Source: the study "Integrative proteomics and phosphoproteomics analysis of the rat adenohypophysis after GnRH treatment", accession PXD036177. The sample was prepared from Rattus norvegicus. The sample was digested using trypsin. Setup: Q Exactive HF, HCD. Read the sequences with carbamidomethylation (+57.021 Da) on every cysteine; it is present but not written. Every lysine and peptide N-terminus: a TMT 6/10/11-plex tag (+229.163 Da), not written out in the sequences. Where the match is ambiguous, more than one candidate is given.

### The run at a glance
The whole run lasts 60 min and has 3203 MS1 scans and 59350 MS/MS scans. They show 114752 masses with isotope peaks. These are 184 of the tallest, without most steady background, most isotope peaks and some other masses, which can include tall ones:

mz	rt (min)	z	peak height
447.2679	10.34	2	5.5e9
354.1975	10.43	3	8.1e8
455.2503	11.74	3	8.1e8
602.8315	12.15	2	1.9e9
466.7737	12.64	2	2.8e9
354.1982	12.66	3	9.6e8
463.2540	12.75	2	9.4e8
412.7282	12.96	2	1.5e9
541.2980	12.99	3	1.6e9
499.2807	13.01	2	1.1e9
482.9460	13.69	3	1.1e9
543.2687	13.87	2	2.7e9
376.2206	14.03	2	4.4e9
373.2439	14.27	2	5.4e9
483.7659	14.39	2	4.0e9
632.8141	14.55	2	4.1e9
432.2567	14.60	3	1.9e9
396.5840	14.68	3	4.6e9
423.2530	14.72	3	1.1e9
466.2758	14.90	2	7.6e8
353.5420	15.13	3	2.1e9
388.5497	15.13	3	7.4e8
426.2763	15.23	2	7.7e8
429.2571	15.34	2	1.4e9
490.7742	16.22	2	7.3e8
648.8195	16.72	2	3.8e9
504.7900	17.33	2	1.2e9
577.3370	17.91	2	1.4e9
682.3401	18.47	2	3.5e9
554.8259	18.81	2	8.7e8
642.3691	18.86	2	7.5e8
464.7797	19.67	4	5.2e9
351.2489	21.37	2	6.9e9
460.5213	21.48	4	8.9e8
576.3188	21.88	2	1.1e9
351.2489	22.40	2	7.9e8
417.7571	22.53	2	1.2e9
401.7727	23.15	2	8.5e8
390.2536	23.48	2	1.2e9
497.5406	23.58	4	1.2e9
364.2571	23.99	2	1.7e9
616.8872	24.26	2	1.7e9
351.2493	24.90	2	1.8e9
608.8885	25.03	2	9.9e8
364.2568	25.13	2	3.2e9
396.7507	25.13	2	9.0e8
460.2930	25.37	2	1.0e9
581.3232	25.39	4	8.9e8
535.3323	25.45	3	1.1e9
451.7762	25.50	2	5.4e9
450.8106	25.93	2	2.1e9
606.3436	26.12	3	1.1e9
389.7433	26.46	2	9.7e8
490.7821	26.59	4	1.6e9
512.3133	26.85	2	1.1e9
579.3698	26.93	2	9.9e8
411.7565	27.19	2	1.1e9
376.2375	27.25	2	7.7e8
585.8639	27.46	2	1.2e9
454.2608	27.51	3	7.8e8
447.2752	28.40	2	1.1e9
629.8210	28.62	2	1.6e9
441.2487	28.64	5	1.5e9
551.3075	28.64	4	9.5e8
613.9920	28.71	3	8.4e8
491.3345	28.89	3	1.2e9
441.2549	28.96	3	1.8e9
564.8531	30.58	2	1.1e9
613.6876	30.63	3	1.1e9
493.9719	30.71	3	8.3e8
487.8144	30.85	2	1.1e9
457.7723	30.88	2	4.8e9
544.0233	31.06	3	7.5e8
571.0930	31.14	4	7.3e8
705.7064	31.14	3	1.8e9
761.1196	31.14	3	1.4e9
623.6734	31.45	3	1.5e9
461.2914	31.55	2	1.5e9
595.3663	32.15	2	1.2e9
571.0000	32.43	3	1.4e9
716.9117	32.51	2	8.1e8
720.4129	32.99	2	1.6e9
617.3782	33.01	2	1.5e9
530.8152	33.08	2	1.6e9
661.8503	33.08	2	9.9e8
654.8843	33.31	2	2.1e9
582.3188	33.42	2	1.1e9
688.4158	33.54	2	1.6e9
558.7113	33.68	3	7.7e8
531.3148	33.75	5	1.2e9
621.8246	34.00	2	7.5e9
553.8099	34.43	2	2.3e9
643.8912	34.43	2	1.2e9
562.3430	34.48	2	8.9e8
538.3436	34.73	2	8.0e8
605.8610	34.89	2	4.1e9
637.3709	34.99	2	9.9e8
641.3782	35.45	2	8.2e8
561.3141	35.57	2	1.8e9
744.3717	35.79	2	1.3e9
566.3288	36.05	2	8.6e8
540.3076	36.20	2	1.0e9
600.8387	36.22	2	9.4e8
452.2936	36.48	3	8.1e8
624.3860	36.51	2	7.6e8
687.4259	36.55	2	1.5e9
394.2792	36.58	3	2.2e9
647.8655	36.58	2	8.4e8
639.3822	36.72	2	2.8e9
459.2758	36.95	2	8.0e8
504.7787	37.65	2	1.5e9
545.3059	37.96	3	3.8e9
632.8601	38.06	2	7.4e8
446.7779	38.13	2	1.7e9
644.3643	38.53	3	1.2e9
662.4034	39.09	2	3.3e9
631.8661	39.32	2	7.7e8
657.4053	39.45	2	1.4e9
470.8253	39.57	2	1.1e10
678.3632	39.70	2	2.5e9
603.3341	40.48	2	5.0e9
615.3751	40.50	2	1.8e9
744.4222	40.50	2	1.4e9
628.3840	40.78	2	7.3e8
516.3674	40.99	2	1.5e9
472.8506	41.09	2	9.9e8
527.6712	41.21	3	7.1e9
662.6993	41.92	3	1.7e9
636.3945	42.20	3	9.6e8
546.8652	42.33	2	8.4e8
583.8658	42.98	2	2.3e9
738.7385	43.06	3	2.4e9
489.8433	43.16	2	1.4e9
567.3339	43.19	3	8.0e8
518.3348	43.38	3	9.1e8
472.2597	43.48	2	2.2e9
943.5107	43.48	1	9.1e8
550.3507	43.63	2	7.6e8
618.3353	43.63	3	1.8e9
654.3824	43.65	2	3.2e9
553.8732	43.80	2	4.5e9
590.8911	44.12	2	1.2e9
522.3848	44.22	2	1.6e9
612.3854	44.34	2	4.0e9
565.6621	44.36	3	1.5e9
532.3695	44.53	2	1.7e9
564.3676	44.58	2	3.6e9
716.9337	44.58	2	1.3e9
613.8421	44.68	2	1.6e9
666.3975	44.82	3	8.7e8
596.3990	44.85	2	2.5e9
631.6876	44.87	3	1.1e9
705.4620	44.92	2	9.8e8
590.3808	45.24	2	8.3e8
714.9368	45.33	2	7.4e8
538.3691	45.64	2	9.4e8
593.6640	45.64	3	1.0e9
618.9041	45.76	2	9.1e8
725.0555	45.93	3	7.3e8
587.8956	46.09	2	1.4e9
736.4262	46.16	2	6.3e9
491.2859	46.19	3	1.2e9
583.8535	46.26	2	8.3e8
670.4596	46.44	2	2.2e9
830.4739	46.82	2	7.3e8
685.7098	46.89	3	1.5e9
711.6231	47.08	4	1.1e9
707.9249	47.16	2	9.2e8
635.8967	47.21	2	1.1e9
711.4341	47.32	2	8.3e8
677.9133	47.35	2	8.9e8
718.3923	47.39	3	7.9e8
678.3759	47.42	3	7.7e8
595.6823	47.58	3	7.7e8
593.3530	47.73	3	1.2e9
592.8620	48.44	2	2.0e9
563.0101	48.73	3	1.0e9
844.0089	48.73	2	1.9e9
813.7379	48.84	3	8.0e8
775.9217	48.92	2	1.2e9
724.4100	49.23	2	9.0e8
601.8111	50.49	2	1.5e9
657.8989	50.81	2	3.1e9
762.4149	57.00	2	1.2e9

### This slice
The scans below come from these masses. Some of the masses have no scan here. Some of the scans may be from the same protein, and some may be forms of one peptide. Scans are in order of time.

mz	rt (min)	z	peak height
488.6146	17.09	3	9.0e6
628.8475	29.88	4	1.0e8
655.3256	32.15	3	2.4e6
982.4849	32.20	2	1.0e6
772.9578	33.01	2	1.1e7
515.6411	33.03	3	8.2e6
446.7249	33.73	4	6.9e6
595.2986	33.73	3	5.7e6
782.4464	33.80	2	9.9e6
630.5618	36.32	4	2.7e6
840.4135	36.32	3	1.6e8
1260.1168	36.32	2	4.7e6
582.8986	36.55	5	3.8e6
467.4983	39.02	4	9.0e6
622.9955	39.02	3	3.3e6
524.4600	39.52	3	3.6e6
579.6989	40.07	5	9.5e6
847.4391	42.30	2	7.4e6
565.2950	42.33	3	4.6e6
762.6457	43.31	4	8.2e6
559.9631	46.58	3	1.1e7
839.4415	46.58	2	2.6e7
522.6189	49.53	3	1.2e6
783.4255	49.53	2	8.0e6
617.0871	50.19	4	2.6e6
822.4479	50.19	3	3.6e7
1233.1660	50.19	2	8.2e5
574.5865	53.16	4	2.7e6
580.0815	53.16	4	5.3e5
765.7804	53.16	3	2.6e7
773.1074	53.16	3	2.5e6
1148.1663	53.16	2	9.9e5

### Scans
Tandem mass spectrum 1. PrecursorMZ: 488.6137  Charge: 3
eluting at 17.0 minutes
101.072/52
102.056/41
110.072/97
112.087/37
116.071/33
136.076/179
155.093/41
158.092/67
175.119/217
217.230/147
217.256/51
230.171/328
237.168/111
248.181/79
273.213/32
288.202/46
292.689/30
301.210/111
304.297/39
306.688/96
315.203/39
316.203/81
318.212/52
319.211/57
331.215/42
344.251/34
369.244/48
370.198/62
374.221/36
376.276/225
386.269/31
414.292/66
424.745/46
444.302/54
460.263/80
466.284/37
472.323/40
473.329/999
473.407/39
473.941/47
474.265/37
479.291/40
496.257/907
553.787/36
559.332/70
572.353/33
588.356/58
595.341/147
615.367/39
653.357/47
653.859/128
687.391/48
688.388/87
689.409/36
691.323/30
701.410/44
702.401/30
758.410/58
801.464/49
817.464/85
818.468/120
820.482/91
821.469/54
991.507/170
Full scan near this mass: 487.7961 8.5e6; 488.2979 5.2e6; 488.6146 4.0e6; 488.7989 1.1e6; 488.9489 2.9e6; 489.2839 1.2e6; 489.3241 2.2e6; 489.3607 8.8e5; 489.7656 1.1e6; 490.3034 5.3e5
Proposed sequence: RPEYTDPK
Est. probability: 99%
Runners-up: nothing close
Assignments: 376.276 y1, 473.329 y2, 237.168 y2(2+), 588.356 y3, 689.409 y4, 386.269 b1, 306.688 b3(2+), 991.507 b6, 496.257 b6(2+), 595.341 b3-NH3, 758.410 b4-NH3, 102.056 imm(E), 112.087 imm(R-NH3), 136.076 imm(Y), 230.171 whole tag

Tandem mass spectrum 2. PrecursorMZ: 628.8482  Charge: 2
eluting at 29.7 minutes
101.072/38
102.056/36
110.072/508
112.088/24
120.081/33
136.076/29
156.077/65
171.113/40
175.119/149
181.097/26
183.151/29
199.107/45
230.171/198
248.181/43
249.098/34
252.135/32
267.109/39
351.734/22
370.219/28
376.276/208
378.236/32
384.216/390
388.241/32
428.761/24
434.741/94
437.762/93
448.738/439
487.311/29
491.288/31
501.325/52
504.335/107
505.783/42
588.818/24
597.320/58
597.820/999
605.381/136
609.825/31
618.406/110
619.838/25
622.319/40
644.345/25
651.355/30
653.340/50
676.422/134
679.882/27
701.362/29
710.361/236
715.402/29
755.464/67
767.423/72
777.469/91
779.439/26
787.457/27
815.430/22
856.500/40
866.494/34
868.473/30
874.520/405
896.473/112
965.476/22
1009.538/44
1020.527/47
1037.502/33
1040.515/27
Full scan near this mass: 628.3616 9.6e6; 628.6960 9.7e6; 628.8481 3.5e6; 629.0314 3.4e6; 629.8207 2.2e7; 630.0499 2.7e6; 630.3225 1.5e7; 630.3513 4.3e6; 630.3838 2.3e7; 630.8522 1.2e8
Proposed sequence: no confident match
Part of the spectrum fits: ASIEHELPTATQK, 3+, precursor 628.36. Ions: 376.276 y1, 388.241 b2, 501.325 b3, 504.335 y2, 605.381 y3, 676.422 y4, 767.423 b5, 777.469 y5, 874.520 y6, 896.473 b6

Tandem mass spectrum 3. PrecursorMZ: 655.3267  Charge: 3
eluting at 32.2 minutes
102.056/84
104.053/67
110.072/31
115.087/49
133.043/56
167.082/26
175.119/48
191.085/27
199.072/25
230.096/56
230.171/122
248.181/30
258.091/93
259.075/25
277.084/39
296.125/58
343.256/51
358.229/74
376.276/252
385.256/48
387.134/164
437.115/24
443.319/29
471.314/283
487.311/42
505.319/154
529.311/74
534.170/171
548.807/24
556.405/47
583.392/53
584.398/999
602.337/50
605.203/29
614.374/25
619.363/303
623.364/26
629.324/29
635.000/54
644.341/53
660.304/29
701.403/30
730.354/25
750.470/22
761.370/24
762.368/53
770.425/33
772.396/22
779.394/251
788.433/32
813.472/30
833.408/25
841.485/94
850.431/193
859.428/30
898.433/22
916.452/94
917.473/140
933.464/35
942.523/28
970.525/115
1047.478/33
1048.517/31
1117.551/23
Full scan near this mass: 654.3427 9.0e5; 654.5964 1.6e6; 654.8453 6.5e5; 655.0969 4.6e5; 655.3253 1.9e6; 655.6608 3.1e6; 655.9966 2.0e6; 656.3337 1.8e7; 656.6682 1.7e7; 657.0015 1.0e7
Proposed sequence: LPSSSSEMGSQDGSPLR
Est. probability: 99%
Runners-up: nothing close
Assignments: 175.119 y1, 385.256 y3, 529.311 y5, 644.341 y6, 772.396 y7, 859.428 y8, 916.452 y9, 1047.478 y10, 343.256 b1, 614.374 b4, 701.403 b5, 788.433 b6, 917.473 b7, 1048.517 b8, 898.433 y9-H2O, 770.425 b6-H2O, 102.056 imm(E), 104.053 imm(M), 230.171 whole tag

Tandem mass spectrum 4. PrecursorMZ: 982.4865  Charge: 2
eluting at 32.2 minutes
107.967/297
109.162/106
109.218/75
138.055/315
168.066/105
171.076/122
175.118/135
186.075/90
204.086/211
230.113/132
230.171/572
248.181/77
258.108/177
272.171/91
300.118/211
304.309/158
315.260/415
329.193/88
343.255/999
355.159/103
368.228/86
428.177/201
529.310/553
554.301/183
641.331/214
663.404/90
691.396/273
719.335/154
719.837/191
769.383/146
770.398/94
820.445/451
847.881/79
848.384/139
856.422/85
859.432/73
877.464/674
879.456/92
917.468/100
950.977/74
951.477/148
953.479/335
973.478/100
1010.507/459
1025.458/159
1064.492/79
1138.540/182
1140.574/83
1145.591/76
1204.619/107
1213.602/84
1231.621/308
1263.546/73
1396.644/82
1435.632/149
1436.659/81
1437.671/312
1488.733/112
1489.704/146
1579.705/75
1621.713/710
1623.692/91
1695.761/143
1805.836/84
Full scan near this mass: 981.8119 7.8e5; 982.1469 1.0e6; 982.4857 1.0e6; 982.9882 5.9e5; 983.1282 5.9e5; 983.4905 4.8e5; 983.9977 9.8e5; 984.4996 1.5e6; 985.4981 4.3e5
Same neutral mass as scan 3, in a different charge state and at about the same time. Shared peaks include scan 3's b1, b7, y1, y5 and y8.
Proposed sequence: LPSSSSEMGSQDGSPLR
Est. probability: 90%
Runners-up: nothing close
Assignments: 175.118 y1, 529.310 y5, 859.432 y8, 1263.546 y12, 1621.713 y16, 343.255 b1, 917.468 b7, 1435.632 b12, 1579.705 b14, 368.228 y3-NH3, 315.260 a1, 973.478 parent-H2O(2+), 230.171 whole tag

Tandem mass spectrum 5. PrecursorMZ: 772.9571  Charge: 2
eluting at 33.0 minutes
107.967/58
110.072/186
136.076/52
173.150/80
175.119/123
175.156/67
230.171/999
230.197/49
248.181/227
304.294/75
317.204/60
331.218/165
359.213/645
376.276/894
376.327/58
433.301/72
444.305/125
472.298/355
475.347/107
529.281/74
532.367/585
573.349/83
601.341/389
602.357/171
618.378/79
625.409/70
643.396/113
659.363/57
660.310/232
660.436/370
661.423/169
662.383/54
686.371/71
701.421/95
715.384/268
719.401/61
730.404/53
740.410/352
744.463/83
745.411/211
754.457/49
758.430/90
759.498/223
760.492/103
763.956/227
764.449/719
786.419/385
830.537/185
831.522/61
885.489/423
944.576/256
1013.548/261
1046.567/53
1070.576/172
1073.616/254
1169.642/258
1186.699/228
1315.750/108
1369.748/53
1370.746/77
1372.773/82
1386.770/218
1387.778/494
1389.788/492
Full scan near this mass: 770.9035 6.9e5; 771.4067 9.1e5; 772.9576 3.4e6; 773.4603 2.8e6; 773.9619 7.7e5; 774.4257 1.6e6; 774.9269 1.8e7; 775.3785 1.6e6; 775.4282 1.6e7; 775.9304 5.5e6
Proposed sequence: EIQ(+0.98)NAVQGVK
Est. probability: 99%
Runners-up: nothing close
Assignments: 376.276 y1, 475.347 y2, 532.367 y3, 759.498 y5, 830.537 y6, 944.576 y7, 1073.616 y8, 1186.699 y9, 359.213 b1, 472.298 b2, 601.341 b3, 715.384 b4, 786.419 b5, 885.489 b6, 1013.548 b7, 1070.576 b8, 1169.642 b9, 643.396 y4-NH3, 331.218 a1, 444.305 a2, 573.349 a3, 758.430 a5, 763.956 parent-H2O(2+), 764.449 parent-NH3(2+), 230.171 whole tag

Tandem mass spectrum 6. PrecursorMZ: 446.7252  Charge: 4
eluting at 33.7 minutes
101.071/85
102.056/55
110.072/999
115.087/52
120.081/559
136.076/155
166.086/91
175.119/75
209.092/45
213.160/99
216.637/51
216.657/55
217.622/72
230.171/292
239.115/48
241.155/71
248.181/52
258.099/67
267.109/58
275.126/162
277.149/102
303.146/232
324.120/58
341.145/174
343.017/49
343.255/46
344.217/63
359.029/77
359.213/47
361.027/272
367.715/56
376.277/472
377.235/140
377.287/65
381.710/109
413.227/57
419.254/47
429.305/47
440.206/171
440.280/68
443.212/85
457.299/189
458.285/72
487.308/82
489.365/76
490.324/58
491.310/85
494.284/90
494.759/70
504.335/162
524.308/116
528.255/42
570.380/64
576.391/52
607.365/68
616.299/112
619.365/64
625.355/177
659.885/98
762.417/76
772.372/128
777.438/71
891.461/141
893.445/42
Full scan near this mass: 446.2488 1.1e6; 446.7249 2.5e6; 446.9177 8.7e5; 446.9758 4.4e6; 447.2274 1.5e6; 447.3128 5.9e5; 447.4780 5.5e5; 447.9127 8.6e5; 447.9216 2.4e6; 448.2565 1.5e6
Proposed sequence: FFTHEPQDIHHF
Est. probability: 99%
Runners-up: nothing close
Assignments: 166.086 y1, 303.146 y2, 440.206 y3, 277.149 y4(2+), 377.235 b1, 524.308 b2, 625.355 b3, 762.417 b4, 381.710 b4(2+), 891.461 b5, 494.759 b6(2+), 616.299 b8(2+), 239.115 TH internal, 267.109 HE internal, 275.126 HH internal, 341.145 PQD internal, 101.071 imm(Q), 102.056 imm(E), 110.072 imm(H), 120.081 imm(F), 230.171 whole tag

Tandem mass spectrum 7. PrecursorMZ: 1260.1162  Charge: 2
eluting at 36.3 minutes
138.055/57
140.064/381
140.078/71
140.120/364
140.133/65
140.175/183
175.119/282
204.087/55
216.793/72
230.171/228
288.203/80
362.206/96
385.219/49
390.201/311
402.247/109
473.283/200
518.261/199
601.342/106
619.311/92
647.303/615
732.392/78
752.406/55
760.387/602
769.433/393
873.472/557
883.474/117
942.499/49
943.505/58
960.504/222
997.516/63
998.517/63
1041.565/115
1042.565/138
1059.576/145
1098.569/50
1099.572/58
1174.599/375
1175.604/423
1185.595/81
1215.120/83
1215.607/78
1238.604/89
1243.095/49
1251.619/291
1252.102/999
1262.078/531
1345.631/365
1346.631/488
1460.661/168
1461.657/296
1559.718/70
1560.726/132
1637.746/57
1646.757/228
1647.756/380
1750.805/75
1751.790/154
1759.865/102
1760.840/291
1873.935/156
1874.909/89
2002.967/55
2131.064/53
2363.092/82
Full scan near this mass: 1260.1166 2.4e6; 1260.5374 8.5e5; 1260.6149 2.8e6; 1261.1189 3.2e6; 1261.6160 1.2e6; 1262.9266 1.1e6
Proposed sequence: CQEILSVDCSTNNPAQANLR
Est. probability: 99%
Runners-up: nothing close
Assignments: 175.119 y1, 288.203 y2, 402.247 y3, 473.283 y4, 601.342 y5, 769.433 y7, 883.474 y8, 997.516 y9, 1098.569 y10, 1185.595 y11, 1345.631 y12, 1460.661 y13, 1559.718 y14, 1646.757 y15, 390.201 b1, 518.261 b2, 647.303 b3, 760.387 b4, 873.472 b5, 960.504 b6, 1059.576 b7, 1174.599 b8, 1750.805 b13, 385.219 y3-NH3, 752.406 y7-NH3, 942.499 b6-H2O, 1041.565 b7-H2O, 362.206 a1, 619.311 a3, 732.392 a4, 230.171 whole tag, 943.505 b6-H2O M+1, 998.517 y9 M+1, 1042.565 b7-H2O M+1, 1099.572 y10 M+1, 1175.604 b8 M+1, 1346.631 y12 M+1, 1461.657 y13 M+1, 1647.756 y15 M+1

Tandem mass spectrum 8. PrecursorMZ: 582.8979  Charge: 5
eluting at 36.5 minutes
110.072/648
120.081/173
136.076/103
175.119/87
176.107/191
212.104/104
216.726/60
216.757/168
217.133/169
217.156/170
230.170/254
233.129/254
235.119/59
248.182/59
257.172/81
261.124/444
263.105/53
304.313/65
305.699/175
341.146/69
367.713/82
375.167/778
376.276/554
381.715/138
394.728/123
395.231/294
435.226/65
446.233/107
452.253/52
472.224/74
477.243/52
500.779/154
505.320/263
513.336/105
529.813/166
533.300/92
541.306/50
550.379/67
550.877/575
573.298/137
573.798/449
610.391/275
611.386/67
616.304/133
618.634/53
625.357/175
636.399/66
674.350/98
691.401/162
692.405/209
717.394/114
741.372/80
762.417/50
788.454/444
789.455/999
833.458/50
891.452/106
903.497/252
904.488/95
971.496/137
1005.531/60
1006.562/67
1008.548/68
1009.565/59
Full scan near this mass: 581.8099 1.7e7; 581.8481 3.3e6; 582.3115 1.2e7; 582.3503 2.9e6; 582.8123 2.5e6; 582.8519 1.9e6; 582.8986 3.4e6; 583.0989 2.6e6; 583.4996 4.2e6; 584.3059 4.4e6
Compared with scan 6, the neutral mass is about 1126.58 Da heavier. Recurring here: that scan's b3, b4, b4(2+), b5 and b8(2+).
Proposed sequence: FFTHEPQDIHHFSPM(+15.99)GFPHK
Est. probability: 90%
Runners-up: nothing close
Assignments: 376.276 y1, 513.336 y2, 257.172 y2(2+), 610.391 y3, 305.699 y3(2+), 573.298 y8(2+), 477.243 y10(3+), 625.357 b3, 762.417 b4, 381.715 b4(2+), 891.452 b5, 446.233 b5(2+), 616.304 b8(2+), 741.372 b10(2+), 541.306 y8-CH4SO(2+), 341.146 PQD internal, 110.072 imm(H), 120.081 imm(F), 230.170 whole tag

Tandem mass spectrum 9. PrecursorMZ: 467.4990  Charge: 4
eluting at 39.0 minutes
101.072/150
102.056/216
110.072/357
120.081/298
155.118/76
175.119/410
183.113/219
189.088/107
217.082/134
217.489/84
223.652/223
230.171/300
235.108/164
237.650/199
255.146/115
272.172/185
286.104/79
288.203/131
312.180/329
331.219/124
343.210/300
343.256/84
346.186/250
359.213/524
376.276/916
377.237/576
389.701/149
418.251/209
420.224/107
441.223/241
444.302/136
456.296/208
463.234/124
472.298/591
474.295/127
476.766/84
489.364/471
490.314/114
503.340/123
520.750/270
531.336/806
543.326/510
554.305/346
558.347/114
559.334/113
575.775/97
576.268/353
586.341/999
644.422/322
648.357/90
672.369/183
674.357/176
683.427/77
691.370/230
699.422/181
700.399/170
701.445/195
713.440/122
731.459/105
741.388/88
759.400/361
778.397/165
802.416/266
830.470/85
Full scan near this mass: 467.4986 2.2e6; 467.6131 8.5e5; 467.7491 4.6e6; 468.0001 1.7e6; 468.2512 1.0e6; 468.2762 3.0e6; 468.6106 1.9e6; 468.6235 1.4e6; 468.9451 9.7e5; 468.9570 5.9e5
Proposed sequence: ELNLQDFSHLEHR
Est. probability: 99%
Runners-up: nothing close
Assignments: 175.119 y1, 312.180 y2, 441.223 y3, 554.305 y4, 691.370 y5, 346.186 y5(2+), 778.397 y6, 389.701 y6(2+), 463.234 y7(2+), 520.750 y8(2+), 359.213 b1, 472.298 b2, 586.341 b3, 699.422 b4, 575.775 y9-H2O(2+), 576.268 y9-NH3(2+), 331.219 a1, 444.302 a2, 558.347 a3, 235.108 FS internal, 101.072 imm(Q), 102.056 imm(E), 110.072 imm(H), 120.081 imm(F), 230.171 whole tag

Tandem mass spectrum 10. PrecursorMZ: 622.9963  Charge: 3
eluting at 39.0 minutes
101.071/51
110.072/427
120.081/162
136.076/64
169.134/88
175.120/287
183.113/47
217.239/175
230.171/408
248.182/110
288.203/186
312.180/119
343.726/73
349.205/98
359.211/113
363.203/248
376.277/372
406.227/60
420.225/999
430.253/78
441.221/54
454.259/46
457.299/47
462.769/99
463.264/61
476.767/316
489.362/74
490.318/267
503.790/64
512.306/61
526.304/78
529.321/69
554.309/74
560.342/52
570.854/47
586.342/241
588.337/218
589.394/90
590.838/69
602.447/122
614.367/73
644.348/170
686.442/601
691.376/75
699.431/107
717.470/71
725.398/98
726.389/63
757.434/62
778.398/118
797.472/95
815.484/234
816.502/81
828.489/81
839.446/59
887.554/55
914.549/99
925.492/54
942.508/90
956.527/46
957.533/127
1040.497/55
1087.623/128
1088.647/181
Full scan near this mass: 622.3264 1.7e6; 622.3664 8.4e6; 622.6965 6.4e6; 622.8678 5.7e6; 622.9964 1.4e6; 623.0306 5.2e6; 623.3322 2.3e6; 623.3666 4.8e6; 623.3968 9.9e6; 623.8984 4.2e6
Same neutral mass as scan 9, at another charge and at about the same time. Shared peaks include scan 9's b3, b4, y1, y2, y3, y4, y5 and y6.
Proposed sequence: ELNLQDFSHLEHR
Est. probability: 99%
Runners-up: nothing close
Assignments: 175.120 y1, 312.180 y2, 441.221 y3, 554.309 y4, 691.376 y5, 778.398 y6, 1040.497 y8, 359.211 b1, 586.342 b3, 699.431 b4, 942.508 b6, 925.492 b6-NH3, 101.071 imm(Q), 110.072 imm(H), 120.081 imm(F), 230.171 whole tag

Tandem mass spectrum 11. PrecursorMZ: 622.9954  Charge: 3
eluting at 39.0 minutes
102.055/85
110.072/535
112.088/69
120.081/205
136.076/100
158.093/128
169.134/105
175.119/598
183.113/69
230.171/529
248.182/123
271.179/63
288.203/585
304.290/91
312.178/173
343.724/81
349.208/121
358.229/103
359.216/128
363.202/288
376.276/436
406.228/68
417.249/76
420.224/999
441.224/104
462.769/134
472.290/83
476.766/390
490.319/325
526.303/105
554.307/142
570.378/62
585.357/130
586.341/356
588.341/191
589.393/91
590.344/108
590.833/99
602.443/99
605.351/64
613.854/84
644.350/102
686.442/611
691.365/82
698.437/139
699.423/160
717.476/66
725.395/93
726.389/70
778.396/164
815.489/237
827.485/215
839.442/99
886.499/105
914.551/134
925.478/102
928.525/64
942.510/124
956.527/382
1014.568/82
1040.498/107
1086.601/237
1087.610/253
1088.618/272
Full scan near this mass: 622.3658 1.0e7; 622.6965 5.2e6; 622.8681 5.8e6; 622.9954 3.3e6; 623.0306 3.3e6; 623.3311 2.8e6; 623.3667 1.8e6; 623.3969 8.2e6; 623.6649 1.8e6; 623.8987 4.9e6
Same neutral mass as scan 9, at another charge and at about the same time. Shared peaks include that scan's b3, b4, y1, y2, y3, y4, y5 and y6.
Proposed sequence: ELNLQDFSHLEHR
Est. probability: 99%
Runners-up: nothing close
Assignments: 175.119 y1, 312.178 y2, 441.224 y3, 554.307 y4, 691.365 y5, 778.396 y6, 925.478 y7, 1040.498 y8, 359.216 b1, 586.341 b3, 699.423 b4, 827.485 b5, 942.510 b6, 158.093 y1-NH3, 102.055 imm(E), 110.072 imm(H), 112.088 imm(R-NH3), 120.081 imm(F), 230.171 whole tag

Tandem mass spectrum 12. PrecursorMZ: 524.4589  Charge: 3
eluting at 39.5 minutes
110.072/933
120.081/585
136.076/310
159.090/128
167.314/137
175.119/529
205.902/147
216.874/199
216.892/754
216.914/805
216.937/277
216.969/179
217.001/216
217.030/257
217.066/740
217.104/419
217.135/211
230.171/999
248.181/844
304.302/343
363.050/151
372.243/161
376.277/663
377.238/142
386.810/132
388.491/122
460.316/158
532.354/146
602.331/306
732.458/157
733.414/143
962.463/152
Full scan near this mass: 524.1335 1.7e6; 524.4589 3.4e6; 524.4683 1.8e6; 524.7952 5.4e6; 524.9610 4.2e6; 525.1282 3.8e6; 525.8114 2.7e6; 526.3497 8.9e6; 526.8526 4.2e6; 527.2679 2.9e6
Proposed sequence: unassigned

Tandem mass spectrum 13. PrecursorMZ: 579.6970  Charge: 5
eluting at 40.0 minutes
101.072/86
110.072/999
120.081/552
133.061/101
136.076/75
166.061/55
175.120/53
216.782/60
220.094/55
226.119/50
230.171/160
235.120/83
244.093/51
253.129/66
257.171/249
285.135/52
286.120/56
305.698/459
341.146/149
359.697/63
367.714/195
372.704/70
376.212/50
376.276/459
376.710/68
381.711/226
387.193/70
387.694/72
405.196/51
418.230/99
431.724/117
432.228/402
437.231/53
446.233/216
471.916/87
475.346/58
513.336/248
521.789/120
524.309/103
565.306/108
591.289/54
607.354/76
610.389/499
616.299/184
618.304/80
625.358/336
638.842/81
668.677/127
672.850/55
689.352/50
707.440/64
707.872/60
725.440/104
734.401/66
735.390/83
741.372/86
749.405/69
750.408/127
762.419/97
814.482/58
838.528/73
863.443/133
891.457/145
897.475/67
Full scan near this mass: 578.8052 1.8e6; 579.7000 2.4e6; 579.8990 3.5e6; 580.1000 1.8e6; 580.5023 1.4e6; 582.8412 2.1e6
Compared with scan 8, this peptide measures about 16.00 Da lighter. Shared peaks include that scan's b5(2+), b8(2+), b10(2+), y1, y2, y2(2+), y3 and y3(2+). Shifted by that mass, divided by the ion's charge: scan 8's y8(2+) to 565.306, y10(3+) to 471.916.
Proposed sequence: FFTHEPQDIHHFSPMGFPHK
Est. probability: 99%
Runners-up: nothing close
Assignments: 376.276 y1, 513.336 y2, 257.171 y2(2+), 610.389 y3, 305.698 y3(2+), 814.482 y5, 521.789 y7(2+), 565.306 y8(2+), 638.842 y9(2+), 471.916 y10(3+), 668.677 y15(3+), 524.309 b2, 625.358 b3, 762.419 b4, 381.711 b4(2+), 891.457 b5, 446.233 b5(2+), 616.299 b8(2+), 672.850 b9(2+), 741.372 b10(2+), 618.304 b13(3+), 372.704 b4-H2O(2+), 437.231 b5-H2O(2+), 226.119 PQ internal, 235.120 PH internal, 244.093 QD internal, 285.135 HF internal, 286.120 PMG internal, 341.146 PQD internal, 591.289 PQDIH internal, 101.072 imm(Q), 110.072 imm(H), 120.081 imm(F), 230.171 whole tag

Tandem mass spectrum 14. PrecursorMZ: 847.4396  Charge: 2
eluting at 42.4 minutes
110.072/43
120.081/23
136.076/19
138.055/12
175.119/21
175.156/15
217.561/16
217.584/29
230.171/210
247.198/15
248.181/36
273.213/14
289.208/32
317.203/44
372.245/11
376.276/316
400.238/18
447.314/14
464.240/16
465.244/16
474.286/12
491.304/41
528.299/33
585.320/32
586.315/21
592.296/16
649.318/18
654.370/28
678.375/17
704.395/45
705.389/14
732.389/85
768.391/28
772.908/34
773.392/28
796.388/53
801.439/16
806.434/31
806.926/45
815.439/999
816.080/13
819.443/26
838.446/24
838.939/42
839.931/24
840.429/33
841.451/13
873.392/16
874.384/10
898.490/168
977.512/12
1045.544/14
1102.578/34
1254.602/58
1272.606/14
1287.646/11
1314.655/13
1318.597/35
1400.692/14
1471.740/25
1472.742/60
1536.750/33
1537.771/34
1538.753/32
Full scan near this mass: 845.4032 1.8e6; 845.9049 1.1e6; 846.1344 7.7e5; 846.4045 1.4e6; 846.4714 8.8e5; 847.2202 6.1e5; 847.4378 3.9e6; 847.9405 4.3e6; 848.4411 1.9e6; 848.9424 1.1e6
Proposed sequence: SM(+15.99)QGFPFYDK
Est. probability: 99%
Runners-up: nothing close
Assignments: 376.276 y1, 491.304 y2, 654.370 y3, 801.439 y4, 898.490 y5, 1045.544 y6, 1102.578 y7, 317.203 b1, 464.240 b2, 592.296 b3, 649.318 b4, 796.388 b5, 1318.597 b9, 400.238 b2-CH4SO, 528.299 b3-CH4SO, 585.320 b4-CH4SO, 732.389 b5-CH4SO, 1254.602 b9-CH4SO, 289.208 a1, 768.391 a5, 815.439 parent-CH4SO(2+), 120.081 imm(F), 136.076 imm(Y), 230.171 whole tag

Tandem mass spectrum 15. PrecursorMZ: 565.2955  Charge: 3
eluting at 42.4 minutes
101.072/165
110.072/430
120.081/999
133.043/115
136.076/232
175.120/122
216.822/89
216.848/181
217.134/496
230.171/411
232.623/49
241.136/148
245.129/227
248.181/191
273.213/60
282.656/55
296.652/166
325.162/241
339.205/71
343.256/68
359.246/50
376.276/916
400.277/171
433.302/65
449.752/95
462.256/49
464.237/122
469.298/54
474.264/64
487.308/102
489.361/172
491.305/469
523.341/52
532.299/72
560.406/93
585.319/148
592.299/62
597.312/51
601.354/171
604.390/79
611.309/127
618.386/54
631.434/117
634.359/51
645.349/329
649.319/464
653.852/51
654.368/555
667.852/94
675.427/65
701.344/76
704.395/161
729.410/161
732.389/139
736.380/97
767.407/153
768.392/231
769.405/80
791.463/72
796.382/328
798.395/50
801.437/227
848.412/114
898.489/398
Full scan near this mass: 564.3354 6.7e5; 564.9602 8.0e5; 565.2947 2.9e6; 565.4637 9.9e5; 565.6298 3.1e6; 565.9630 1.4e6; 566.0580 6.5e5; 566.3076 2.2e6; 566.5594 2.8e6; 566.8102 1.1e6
The same neutral mass as scan 14, at another charge and at about the same time. The peaks in common include that scan's b3, b4, b5, y1, y2, y3, y4 and y5.
Proposed sequence: SM(+15.99)QGFPFYDK
Est. probability: 99%
Runners-up: nothing close
Assignments: 376.276 y1, 491.305 y2, 654.368 y3, 801.437 y4, 898.489 y5, 449.752 y5(2+), 464.237 b2, 592.299 b3, 649.319 b4, 796.382 b5, 359.246 y1-NH3, 585.319 b4-CH4SO, 732.389 b5-CH4SO, 768.392 a5, 217.134 FP-CO internal, 245.129 FP internal, 101.072 imm(Q), 120.081 imm(F), 136.076 imm(Y), 230.171 whole tag

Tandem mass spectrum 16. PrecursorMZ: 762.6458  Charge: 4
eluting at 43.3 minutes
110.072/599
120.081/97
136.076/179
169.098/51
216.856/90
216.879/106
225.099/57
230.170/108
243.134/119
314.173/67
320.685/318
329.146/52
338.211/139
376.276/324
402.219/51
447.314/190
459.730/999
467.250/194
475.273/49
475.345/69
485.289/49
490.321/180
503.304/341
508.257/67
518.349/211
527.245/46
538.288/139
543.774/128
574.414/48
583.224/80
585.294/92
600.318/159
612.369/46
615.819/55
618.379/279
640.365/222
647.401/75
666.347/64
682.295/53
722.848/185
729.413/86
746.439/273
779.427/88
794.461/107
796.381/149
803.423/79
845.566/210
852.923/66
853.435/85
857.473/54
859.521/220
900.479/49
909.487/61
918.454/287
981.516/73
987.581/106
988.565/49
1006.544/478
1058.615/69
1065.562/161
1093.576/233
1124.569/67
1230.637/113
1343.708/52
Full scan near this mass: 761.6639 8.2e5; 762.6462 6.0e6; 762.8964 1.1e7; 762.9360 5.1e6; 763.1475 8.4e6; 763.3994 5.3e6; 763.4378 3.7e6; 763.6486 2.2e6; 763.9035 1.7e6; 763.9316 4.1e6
Proposed sequence: TTAHYDPATQEFILHSPDFEAAK
Est. probability: 99%
Runners-up: nothing close
Assignments: 376.276 y1, 447.314 y2, 518.349 y3, 647.401 y4, 794.461 y5, 909.487 y6, 1006.544 y7, 1093.576 y8, 1230.637 y9, 615.819 y9(2+), 1343.708 y10, 981.516 y15(2+), 1065.562 y17(2+), 503.304 b3, 640.365 b4, 320.685 b4(2+), 803.423 b5, 402.219 b5(2+), 918.454 b6, 459.730 b6(2+), 508.257 b7(2+), 543.774 b8(2+), 722.848 b11(2+), 796.381 b12(2+), 852.923 b13(2+), 538.288 y8-H2O(2+), 485.289 b3-H2O, 585.294 b9-H2O(2+), 900.479 b14-H2O(2+), 612.369 a4, 169.098 PA internal, 225.099 HS internal, 527.245 PATQE internal, 110.072 imm(H), 120.081 imm(F), 136.076 imm(Y), 230.170 whole tag

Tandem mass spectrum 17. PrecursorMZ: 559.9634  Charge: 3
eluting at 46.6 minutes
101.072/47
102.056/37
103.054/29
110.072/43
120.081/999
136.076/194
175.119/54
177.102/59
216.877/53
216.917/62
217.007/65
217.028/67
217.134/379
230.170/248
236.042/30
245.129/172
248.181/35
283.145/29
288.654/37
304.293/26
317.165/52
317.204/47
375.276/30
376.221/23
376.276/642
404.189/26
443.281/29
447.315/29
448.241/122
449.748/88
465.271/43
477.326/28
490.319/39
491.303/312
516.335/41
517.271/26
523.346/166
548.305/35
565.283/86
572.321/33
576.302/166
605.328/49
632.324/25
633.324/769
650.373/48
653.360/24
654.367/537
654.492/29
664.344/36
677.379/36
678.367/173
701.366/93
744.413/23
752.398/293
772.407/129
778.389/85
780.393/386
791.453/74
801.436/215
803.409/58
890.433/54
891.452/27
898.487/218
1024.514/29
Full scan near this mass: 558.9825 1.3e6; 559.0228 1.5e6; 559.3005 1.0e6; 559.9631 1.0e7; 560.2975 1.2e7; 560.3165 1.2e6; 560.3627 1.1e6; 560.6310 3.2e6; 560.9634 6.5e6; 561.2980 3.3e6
Relative to scan 14, the neutral mass is about 16.00 Da lighter. Recurring here: that scan's b1, y1, y2, y3, y4 and y5. Shifted by that mass: scan 14's b2 to 448.241, b3 to 576.302, b4 to 633.324, b5 to 780.393.
Proposed sequence: SMQGFPFYDK
Est. probability: 99%
Runners-up: nothing close
Assignments: 376.276 y1, 491.303 y2, 654.367 y3, 801.436 y4, 898.487 y5, 449.748 y5(2+), 317.204 b1, 448.241 b2, 576.302 b3, 633.324 b4, 780.393 b5, 1024.514 b7, 548.305 a3, 605.328 a4, 752.398 a5, 217.134 FP-CO internal, 245.129 FP internal, 101.072 imm(Q), 120.081 imm(F), 136.076 imm(Y), 230.170 whole tag

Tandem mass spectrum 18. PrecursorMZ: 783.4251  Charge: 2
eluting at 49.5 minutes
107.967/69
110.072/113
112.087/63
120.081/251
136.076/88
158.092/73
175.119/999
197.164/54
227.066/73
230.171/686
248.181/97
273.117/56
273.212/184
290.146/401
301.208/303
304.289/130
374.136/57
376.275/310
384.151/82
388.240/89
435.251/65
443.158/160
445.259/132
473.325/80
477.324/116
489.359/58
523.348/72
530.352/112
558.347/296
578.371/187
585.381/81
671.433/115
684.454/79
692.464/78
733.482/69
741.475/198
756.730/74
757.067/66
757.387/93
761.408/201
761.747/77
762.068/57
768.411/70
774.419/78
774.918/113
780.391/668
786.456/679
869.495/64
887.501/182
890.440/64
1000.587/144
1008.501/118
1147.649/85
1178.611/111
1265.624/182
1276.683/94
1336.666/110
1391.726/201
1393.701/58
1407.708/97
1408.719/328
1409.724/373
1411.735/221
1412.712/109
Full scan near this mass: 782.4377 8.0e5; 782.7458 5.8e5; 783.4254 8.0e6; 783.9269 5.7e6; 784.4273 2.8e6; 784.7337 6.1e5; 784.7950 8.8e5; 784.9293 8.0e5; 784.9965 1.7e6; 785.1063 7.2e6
Proposed sequence: ASGIIDTLFQ(+0.98)DR
Est. probability: 99%
Runners-up: nothing close
Assignments: 175.119 y1, 290.146 y2, 780.391 y6, 1008.501 y8, 1178.611 y10, 1265.624 y11, 301.208 b1, 388.240 b2, 445.259 b3, 558.347 b4, 671.433 b5, 786.456 b6, 887.501 b7, 1000.587 b8, 1147.649 b9, 1276.683 b10, 1391.726 b11, 158.092 y1-NH3, 273.117 y2-NH3, 869.495 b7-H2O, 273.212 a1, 530.352 a4, 774.419 parent-H2O(2+), 774.918 parent-NH3(2+), 112.087 imm(R-NH3), 120.081 imm(F), 230.171 whole tag

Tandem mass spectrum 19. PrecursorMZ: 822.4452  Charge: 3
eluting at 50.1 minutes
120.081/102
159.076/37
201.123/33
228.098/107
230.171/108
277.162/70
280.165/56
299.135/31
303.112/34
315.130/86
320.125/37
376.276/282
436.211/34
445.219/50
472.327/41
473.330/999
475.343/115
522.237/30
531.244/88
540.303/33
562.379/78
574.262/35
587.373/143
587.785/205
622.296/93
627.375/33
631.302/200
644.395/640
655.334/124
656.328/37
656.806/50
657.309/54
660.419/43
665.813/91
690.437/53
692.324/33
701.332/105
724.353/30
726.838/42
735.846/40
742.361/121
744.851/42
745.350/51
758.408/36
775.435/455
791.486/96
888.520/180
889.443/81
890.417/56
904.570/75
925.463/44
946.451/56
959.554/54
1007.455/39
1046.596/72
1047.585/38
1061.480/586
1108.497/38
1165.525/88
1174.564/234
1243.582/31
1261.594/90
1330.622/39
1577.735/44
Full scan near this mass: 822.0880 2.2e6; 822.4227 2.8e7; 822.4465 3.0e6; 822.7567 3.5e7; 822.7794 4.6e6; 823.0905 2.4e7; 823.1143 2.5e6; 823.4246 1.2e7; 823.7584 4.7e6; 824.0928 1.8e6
Proposed sequence: EEEEFNTGPLSVLTQSVK
Est. probability: 90%
Runners-up: nothing close
Assignments: 376.276 y1, 475.343 y2, 562.379 y3, 690.437 y4, 791.486 y5, 904.570 y6, 1007.455 b6, 1108.497 b7, 1165.525 b8, 120.081 imm(F), 230.171 whole tag
Likely co-fragmented peptide: YFDSFGDLSSASAIMGNPK, 3+, precursor 822.42. Ions: 473.330 y2, 540.303 b2, 587.373 y3, 644.395 y4, 655.334 b3, 742.361 b4, 775.435 y5, 888.520 y6, 946.451 b6, 959.554 y7, 1046.596 y8, 1061.480 b7, 1174.564 b8, 1261.594 b9, 1577.735 b13

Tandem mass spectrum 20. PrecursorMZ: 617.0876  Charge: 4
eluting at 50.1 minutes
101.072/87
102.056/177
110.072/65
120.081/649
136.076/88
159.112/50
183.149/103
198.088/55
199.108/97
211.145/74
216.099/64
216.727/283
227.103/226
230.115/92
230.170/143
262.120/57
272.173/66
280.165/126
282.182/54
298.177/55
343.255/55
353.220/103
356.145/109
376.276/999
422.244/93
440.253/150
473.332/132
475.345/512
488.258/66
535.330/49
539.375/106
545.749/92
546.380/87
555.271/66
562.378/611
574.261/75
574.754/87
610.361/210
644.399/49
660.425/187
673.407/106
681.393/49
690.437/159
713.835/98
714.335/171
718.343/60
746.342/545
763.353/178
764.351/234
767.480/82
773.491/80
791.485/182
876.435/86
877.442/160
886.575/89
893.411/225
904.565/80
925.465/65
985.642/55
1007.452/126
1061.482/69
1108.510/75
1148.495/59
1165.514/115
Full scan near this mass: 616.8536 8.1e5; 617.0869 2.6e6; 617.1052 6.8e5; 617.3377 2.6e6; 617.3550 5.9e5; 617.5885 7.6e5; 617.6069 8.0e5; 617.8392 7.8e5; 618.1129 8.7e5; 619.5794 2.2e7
The same neutral mass as scan 19, at another charge and at about the same time. The peaks in common include scan 19's b7, b8, y1, y2, y3, y4, y5 and y6.
Proposed sequence: EEEEFNTGPLSVLTQSVK
Est. probability: 99%
Runners-up: nothing close
Assignments: 376.276 y1, 475.345 y2, 562.378 y3, 690.437 y4, 791.485 y5, 904.565 y6, 488.258 b2, 746.342 b4, 893.411 b5, 1007.452 b6, 1108.510 b7, 1165.514 b8, 673.407 y4-NH3, 1148.495 b8-NH3, 718.343 a4, 183.149 PL-CO internal, 198.088 NT-H2O internal, 211.145 PL internal, 216.099 NT internal, 230.115 TQ internal, 262.120 FN internal, 280.165 PLS-H2O internal, 298.177 PLS internal, 101.072 imm(Q), 102.056 imm(E), 120.081 imm(F), 230.170 whole tag

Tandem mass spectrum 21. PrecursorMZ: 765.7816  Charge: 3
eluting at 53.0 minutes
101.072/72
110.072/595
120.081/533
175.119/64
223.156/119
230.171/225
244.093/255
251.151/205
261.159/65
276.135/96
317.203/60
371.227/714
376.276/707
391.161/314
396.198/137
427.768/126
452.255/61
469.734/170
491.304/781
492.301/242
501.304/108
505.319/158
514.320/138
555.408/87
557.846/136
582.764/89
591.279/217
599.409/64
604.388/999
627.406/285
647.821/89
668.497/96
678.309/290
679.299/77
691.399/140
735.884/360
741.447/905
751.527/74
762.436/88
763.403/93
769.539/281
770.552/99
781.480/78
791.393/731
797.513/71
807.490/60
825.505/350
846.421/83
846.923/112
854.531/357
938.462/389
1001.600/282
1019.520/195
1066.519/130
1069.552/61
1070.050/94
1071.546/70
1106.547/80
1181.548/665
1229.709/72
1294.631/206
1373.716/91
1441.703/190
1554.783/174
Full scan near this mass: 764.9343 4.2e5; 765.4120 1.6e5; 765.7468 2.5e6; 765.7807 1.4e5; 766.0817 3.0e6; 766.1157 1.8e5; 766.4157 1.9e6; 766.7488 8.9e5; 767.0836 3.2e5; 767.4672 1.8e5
Proposed sequence: VILITPPPLCEAAWEK
Est. probability: 90%
Runners-up: nothing close
Assignments: 376.276 y1, 505.319 y2, 691.399 y3, 762.436 y4, 555.408 b3, 668.497 b4, 769.539 b5, 751.527 b5-H2O, 230.171 whole tag
Likely co-fragmented peptide: GINLPTPPGLSPSDLDAFVR, 3+, precursor 765.76. Ions: 175.119 y1, 514.320 b3, 627.406 b4, 825.505 b6, 1019.520 y9, 1106.547 y10, 1373.716 y13

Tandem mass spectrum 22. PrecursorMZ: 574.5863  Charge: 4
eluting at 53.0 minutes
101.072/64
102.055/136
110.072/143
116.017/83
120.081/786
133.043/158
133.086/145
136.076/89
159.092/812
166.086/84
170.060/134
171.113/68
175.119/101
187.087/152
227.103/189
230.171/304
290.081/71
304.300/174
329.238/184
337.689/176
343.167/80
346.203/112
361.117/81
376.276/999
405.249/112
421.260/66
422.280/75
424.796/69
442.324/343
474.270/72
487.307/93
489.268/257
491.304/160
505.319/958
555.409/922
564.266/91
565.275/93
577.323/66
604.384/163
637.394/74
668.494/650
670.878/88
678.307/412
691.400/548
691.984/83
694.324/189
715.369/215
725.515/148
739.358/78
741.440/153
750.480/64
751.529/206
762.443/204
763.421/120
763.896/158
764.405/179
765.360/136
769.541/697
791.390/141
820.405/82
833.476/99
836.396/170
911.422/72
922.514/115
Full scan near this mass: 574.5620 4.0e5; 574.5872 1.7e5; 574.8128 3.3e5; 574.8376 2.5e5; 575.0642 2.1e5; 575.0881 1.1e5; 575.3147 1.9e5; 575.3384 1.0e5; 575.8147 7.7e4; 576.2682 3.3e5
Same neutral mass as scan 21, in a different charge state and at about the same time. The peaks in common include scan 21's b3, b4, b5, y1, y2, y3 and y4.
Proposed sequence: VILITPPPLCEAAWEK
Est. probability: 99%
Runners-up: nothing close
Assignments: 376.276 y1, 505.319 y2, 691.400 y3, 346.203 y3(2+), 762.443 y4, 833.476 y5, 715.369 y10(2+), 763.896 y11(2+), 329.238 b1, 442.324 b2, 555.409 b3, 668.494 b4, 769.541 b5, 487.307 y2-H2O, 337.689 y3-NH3(2+), 751.529 b5-H2O, 290.081 CE internal, 361.117 CEA internal, 405.249 PPPL internal, 694.324 PPPLCE internal, 102.055 imm(E), 133.043 imm(C(cam)), 159.092 imm(W), 230.171 whole tag

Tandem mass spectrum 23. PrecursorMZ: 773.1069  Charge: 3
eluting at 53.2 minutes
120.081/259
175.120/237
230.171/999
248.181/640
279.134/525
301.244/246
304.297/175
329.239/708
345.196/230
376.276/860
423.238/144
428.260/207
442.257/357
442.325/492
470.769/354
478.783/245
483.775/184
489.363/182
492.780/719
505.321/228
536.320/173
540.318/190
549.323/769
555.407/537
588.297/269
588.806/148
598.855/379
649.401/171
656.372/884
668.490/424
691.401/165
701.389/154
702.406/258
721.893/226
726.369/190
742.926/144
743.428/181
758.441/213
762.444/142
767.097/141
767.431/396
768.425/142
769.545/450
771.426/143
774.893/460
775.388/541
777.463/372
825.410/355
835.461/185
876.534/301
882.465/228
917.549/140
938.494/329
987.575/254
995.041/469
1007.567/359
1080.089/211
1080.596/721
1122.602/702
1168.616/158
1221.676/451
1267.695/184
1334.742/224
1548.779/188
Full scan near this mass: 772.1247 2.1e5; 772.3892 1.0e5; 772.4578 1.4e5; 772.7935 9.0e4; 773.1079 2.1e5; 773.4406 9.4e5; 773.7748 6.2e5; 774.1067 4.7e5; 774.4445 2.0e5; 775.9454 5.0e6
Compared with scan 21, this peptide measures about 21.98 Da heavier. Recurring here: scan 21's b3, b4, b5, y1, y2, y3 and y4.
Proposed sequence: VILITPPPLCEAAWEK and a sodium ion in place of a proton (+21.982 Da), position not fixed by the fragments
Est. probability: 90%
Runners-up: nothing close
Assignments: 376.276 y1, 505.321 y2, 691.401 y3, 762.444 y4, 726.369 y10(2+), 1548.779 y11, 774.893 y11(2+), 825.410 y12(2+), 938.494 y14(2+), 995.041 y15(2+), 329.239 b1, 442.325 b2, 555.407 b3, 668.490 b4, 769.545 b5, 301.244 a1, 767.097 parent-H2O(3+), 767.431 parent-NH3(3+), 230.171 whole tag, 775.388 y11(2+) M+1

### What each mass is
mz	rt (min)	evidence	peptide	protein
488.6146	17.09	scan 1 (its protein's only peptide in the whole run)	RPEYTDPK	B9d1 (rests on one peptide)
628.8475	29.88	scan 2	unlabelled	-
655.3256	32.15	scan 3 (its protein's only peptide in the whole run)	LPSSSSEMGSQDGSPLR	Ggt7 (rests on one peptide)
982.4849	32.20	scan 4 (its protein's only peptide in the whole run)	LPSSSSEMGSQDGSPLR	Ggt7 (rests on one peptide)
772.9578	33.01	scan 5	EIQ(+0.98)NAVQGVK	Clu
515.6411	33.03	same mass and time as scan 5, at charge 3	EIQ(+0.98)NAVQGVK	Clu
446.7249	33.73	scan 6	FFTHEPQDIHHF	Clu
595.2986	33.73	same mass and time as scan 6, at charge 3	FFTHEPQDIHHF	Clu
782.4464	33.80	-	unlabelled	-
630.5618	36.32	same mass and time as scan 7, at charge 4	CQEILSVDCSTNNPAQANLR	Clu
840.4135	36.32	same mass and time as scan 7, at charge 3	CQEILSVDCSTNNPAQANLR	Clu
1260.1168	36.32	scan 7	CQEILSVDCSTNNPAQANLR	Clu
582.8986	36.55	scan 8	FFTHEPQDIHHFSPM(+15.99)GFPHK	Clu
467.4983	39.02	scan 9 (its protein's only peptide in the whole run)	ELNLQDFSHLEHR	Carmil1 (rests on one peptide)
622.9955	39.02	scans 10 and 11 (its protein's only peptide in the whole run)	ELNLQDFSHLEHR	Carmil1 (rests on one peptide)
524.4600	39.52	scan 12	unlabelled	-
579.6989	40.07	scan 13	FFTHEPQDIHHFSPMGFPHK	Clu
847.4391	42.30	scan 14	SM(+15.99)QGFPFYDK	Snrpa
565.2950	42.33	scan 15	SM(+15.99)QGFPFYDK	Snrpa
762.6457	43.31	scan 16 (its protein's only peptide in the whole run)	TTAHYDPATQEFILHSPDFEAAK	Acox3 (rests on one peptide)
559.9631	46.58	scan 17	SMQGFPFYDK	Snrpa
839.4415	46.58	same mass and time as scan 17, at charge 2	SMQGFPFYDK	Snrpa
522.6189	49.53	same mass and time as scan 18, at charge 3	ASGIIDTLFQ(+0.98)DR	Clu
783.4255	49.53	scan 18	ASGIIDTLFQ(+0.98)DR	Clu
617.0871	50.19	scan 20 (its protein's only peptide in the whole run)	EEEEFNTGPLSVLTQSVK	Snrpd2 (rests on one peptide)
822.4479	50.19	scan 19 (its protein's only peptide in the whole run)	EEEEFNTGPLSVLTQSVK	Snrpd2 (rests on one peptide)
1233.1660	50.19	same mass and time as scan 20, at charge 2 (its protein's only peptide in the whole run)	EEEEFNTGPLSVLTQSVK	Snrpd2 (rests on one peptide)
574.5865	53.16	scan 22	VILITPPPLCEAAWEK	Iah1
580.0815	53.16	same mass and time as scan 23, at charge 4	VILITPPPLCEAAWEK with a sodium ion in place of a proton (+21.982 Da) (unlocalised)	Iah1
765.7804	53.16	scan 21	VILITPPPLCEAAWEK	Iah1
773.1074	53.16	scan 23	VILITPPPLCEAAWEK with a sodium ion in place of a proton (+21.982 Da) (unlocalised)	Iah1
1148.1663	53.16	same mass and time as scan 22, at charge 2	VILITPPPLCEAAWEK	Iah1

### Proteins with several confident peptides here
- Scans 5, 6, 7, 8, 13 and 18: 5 peptides of Clusterin (Clu, P05371). These scans cover residues 44-53, 182-213 and 304-323 of its 447 residues.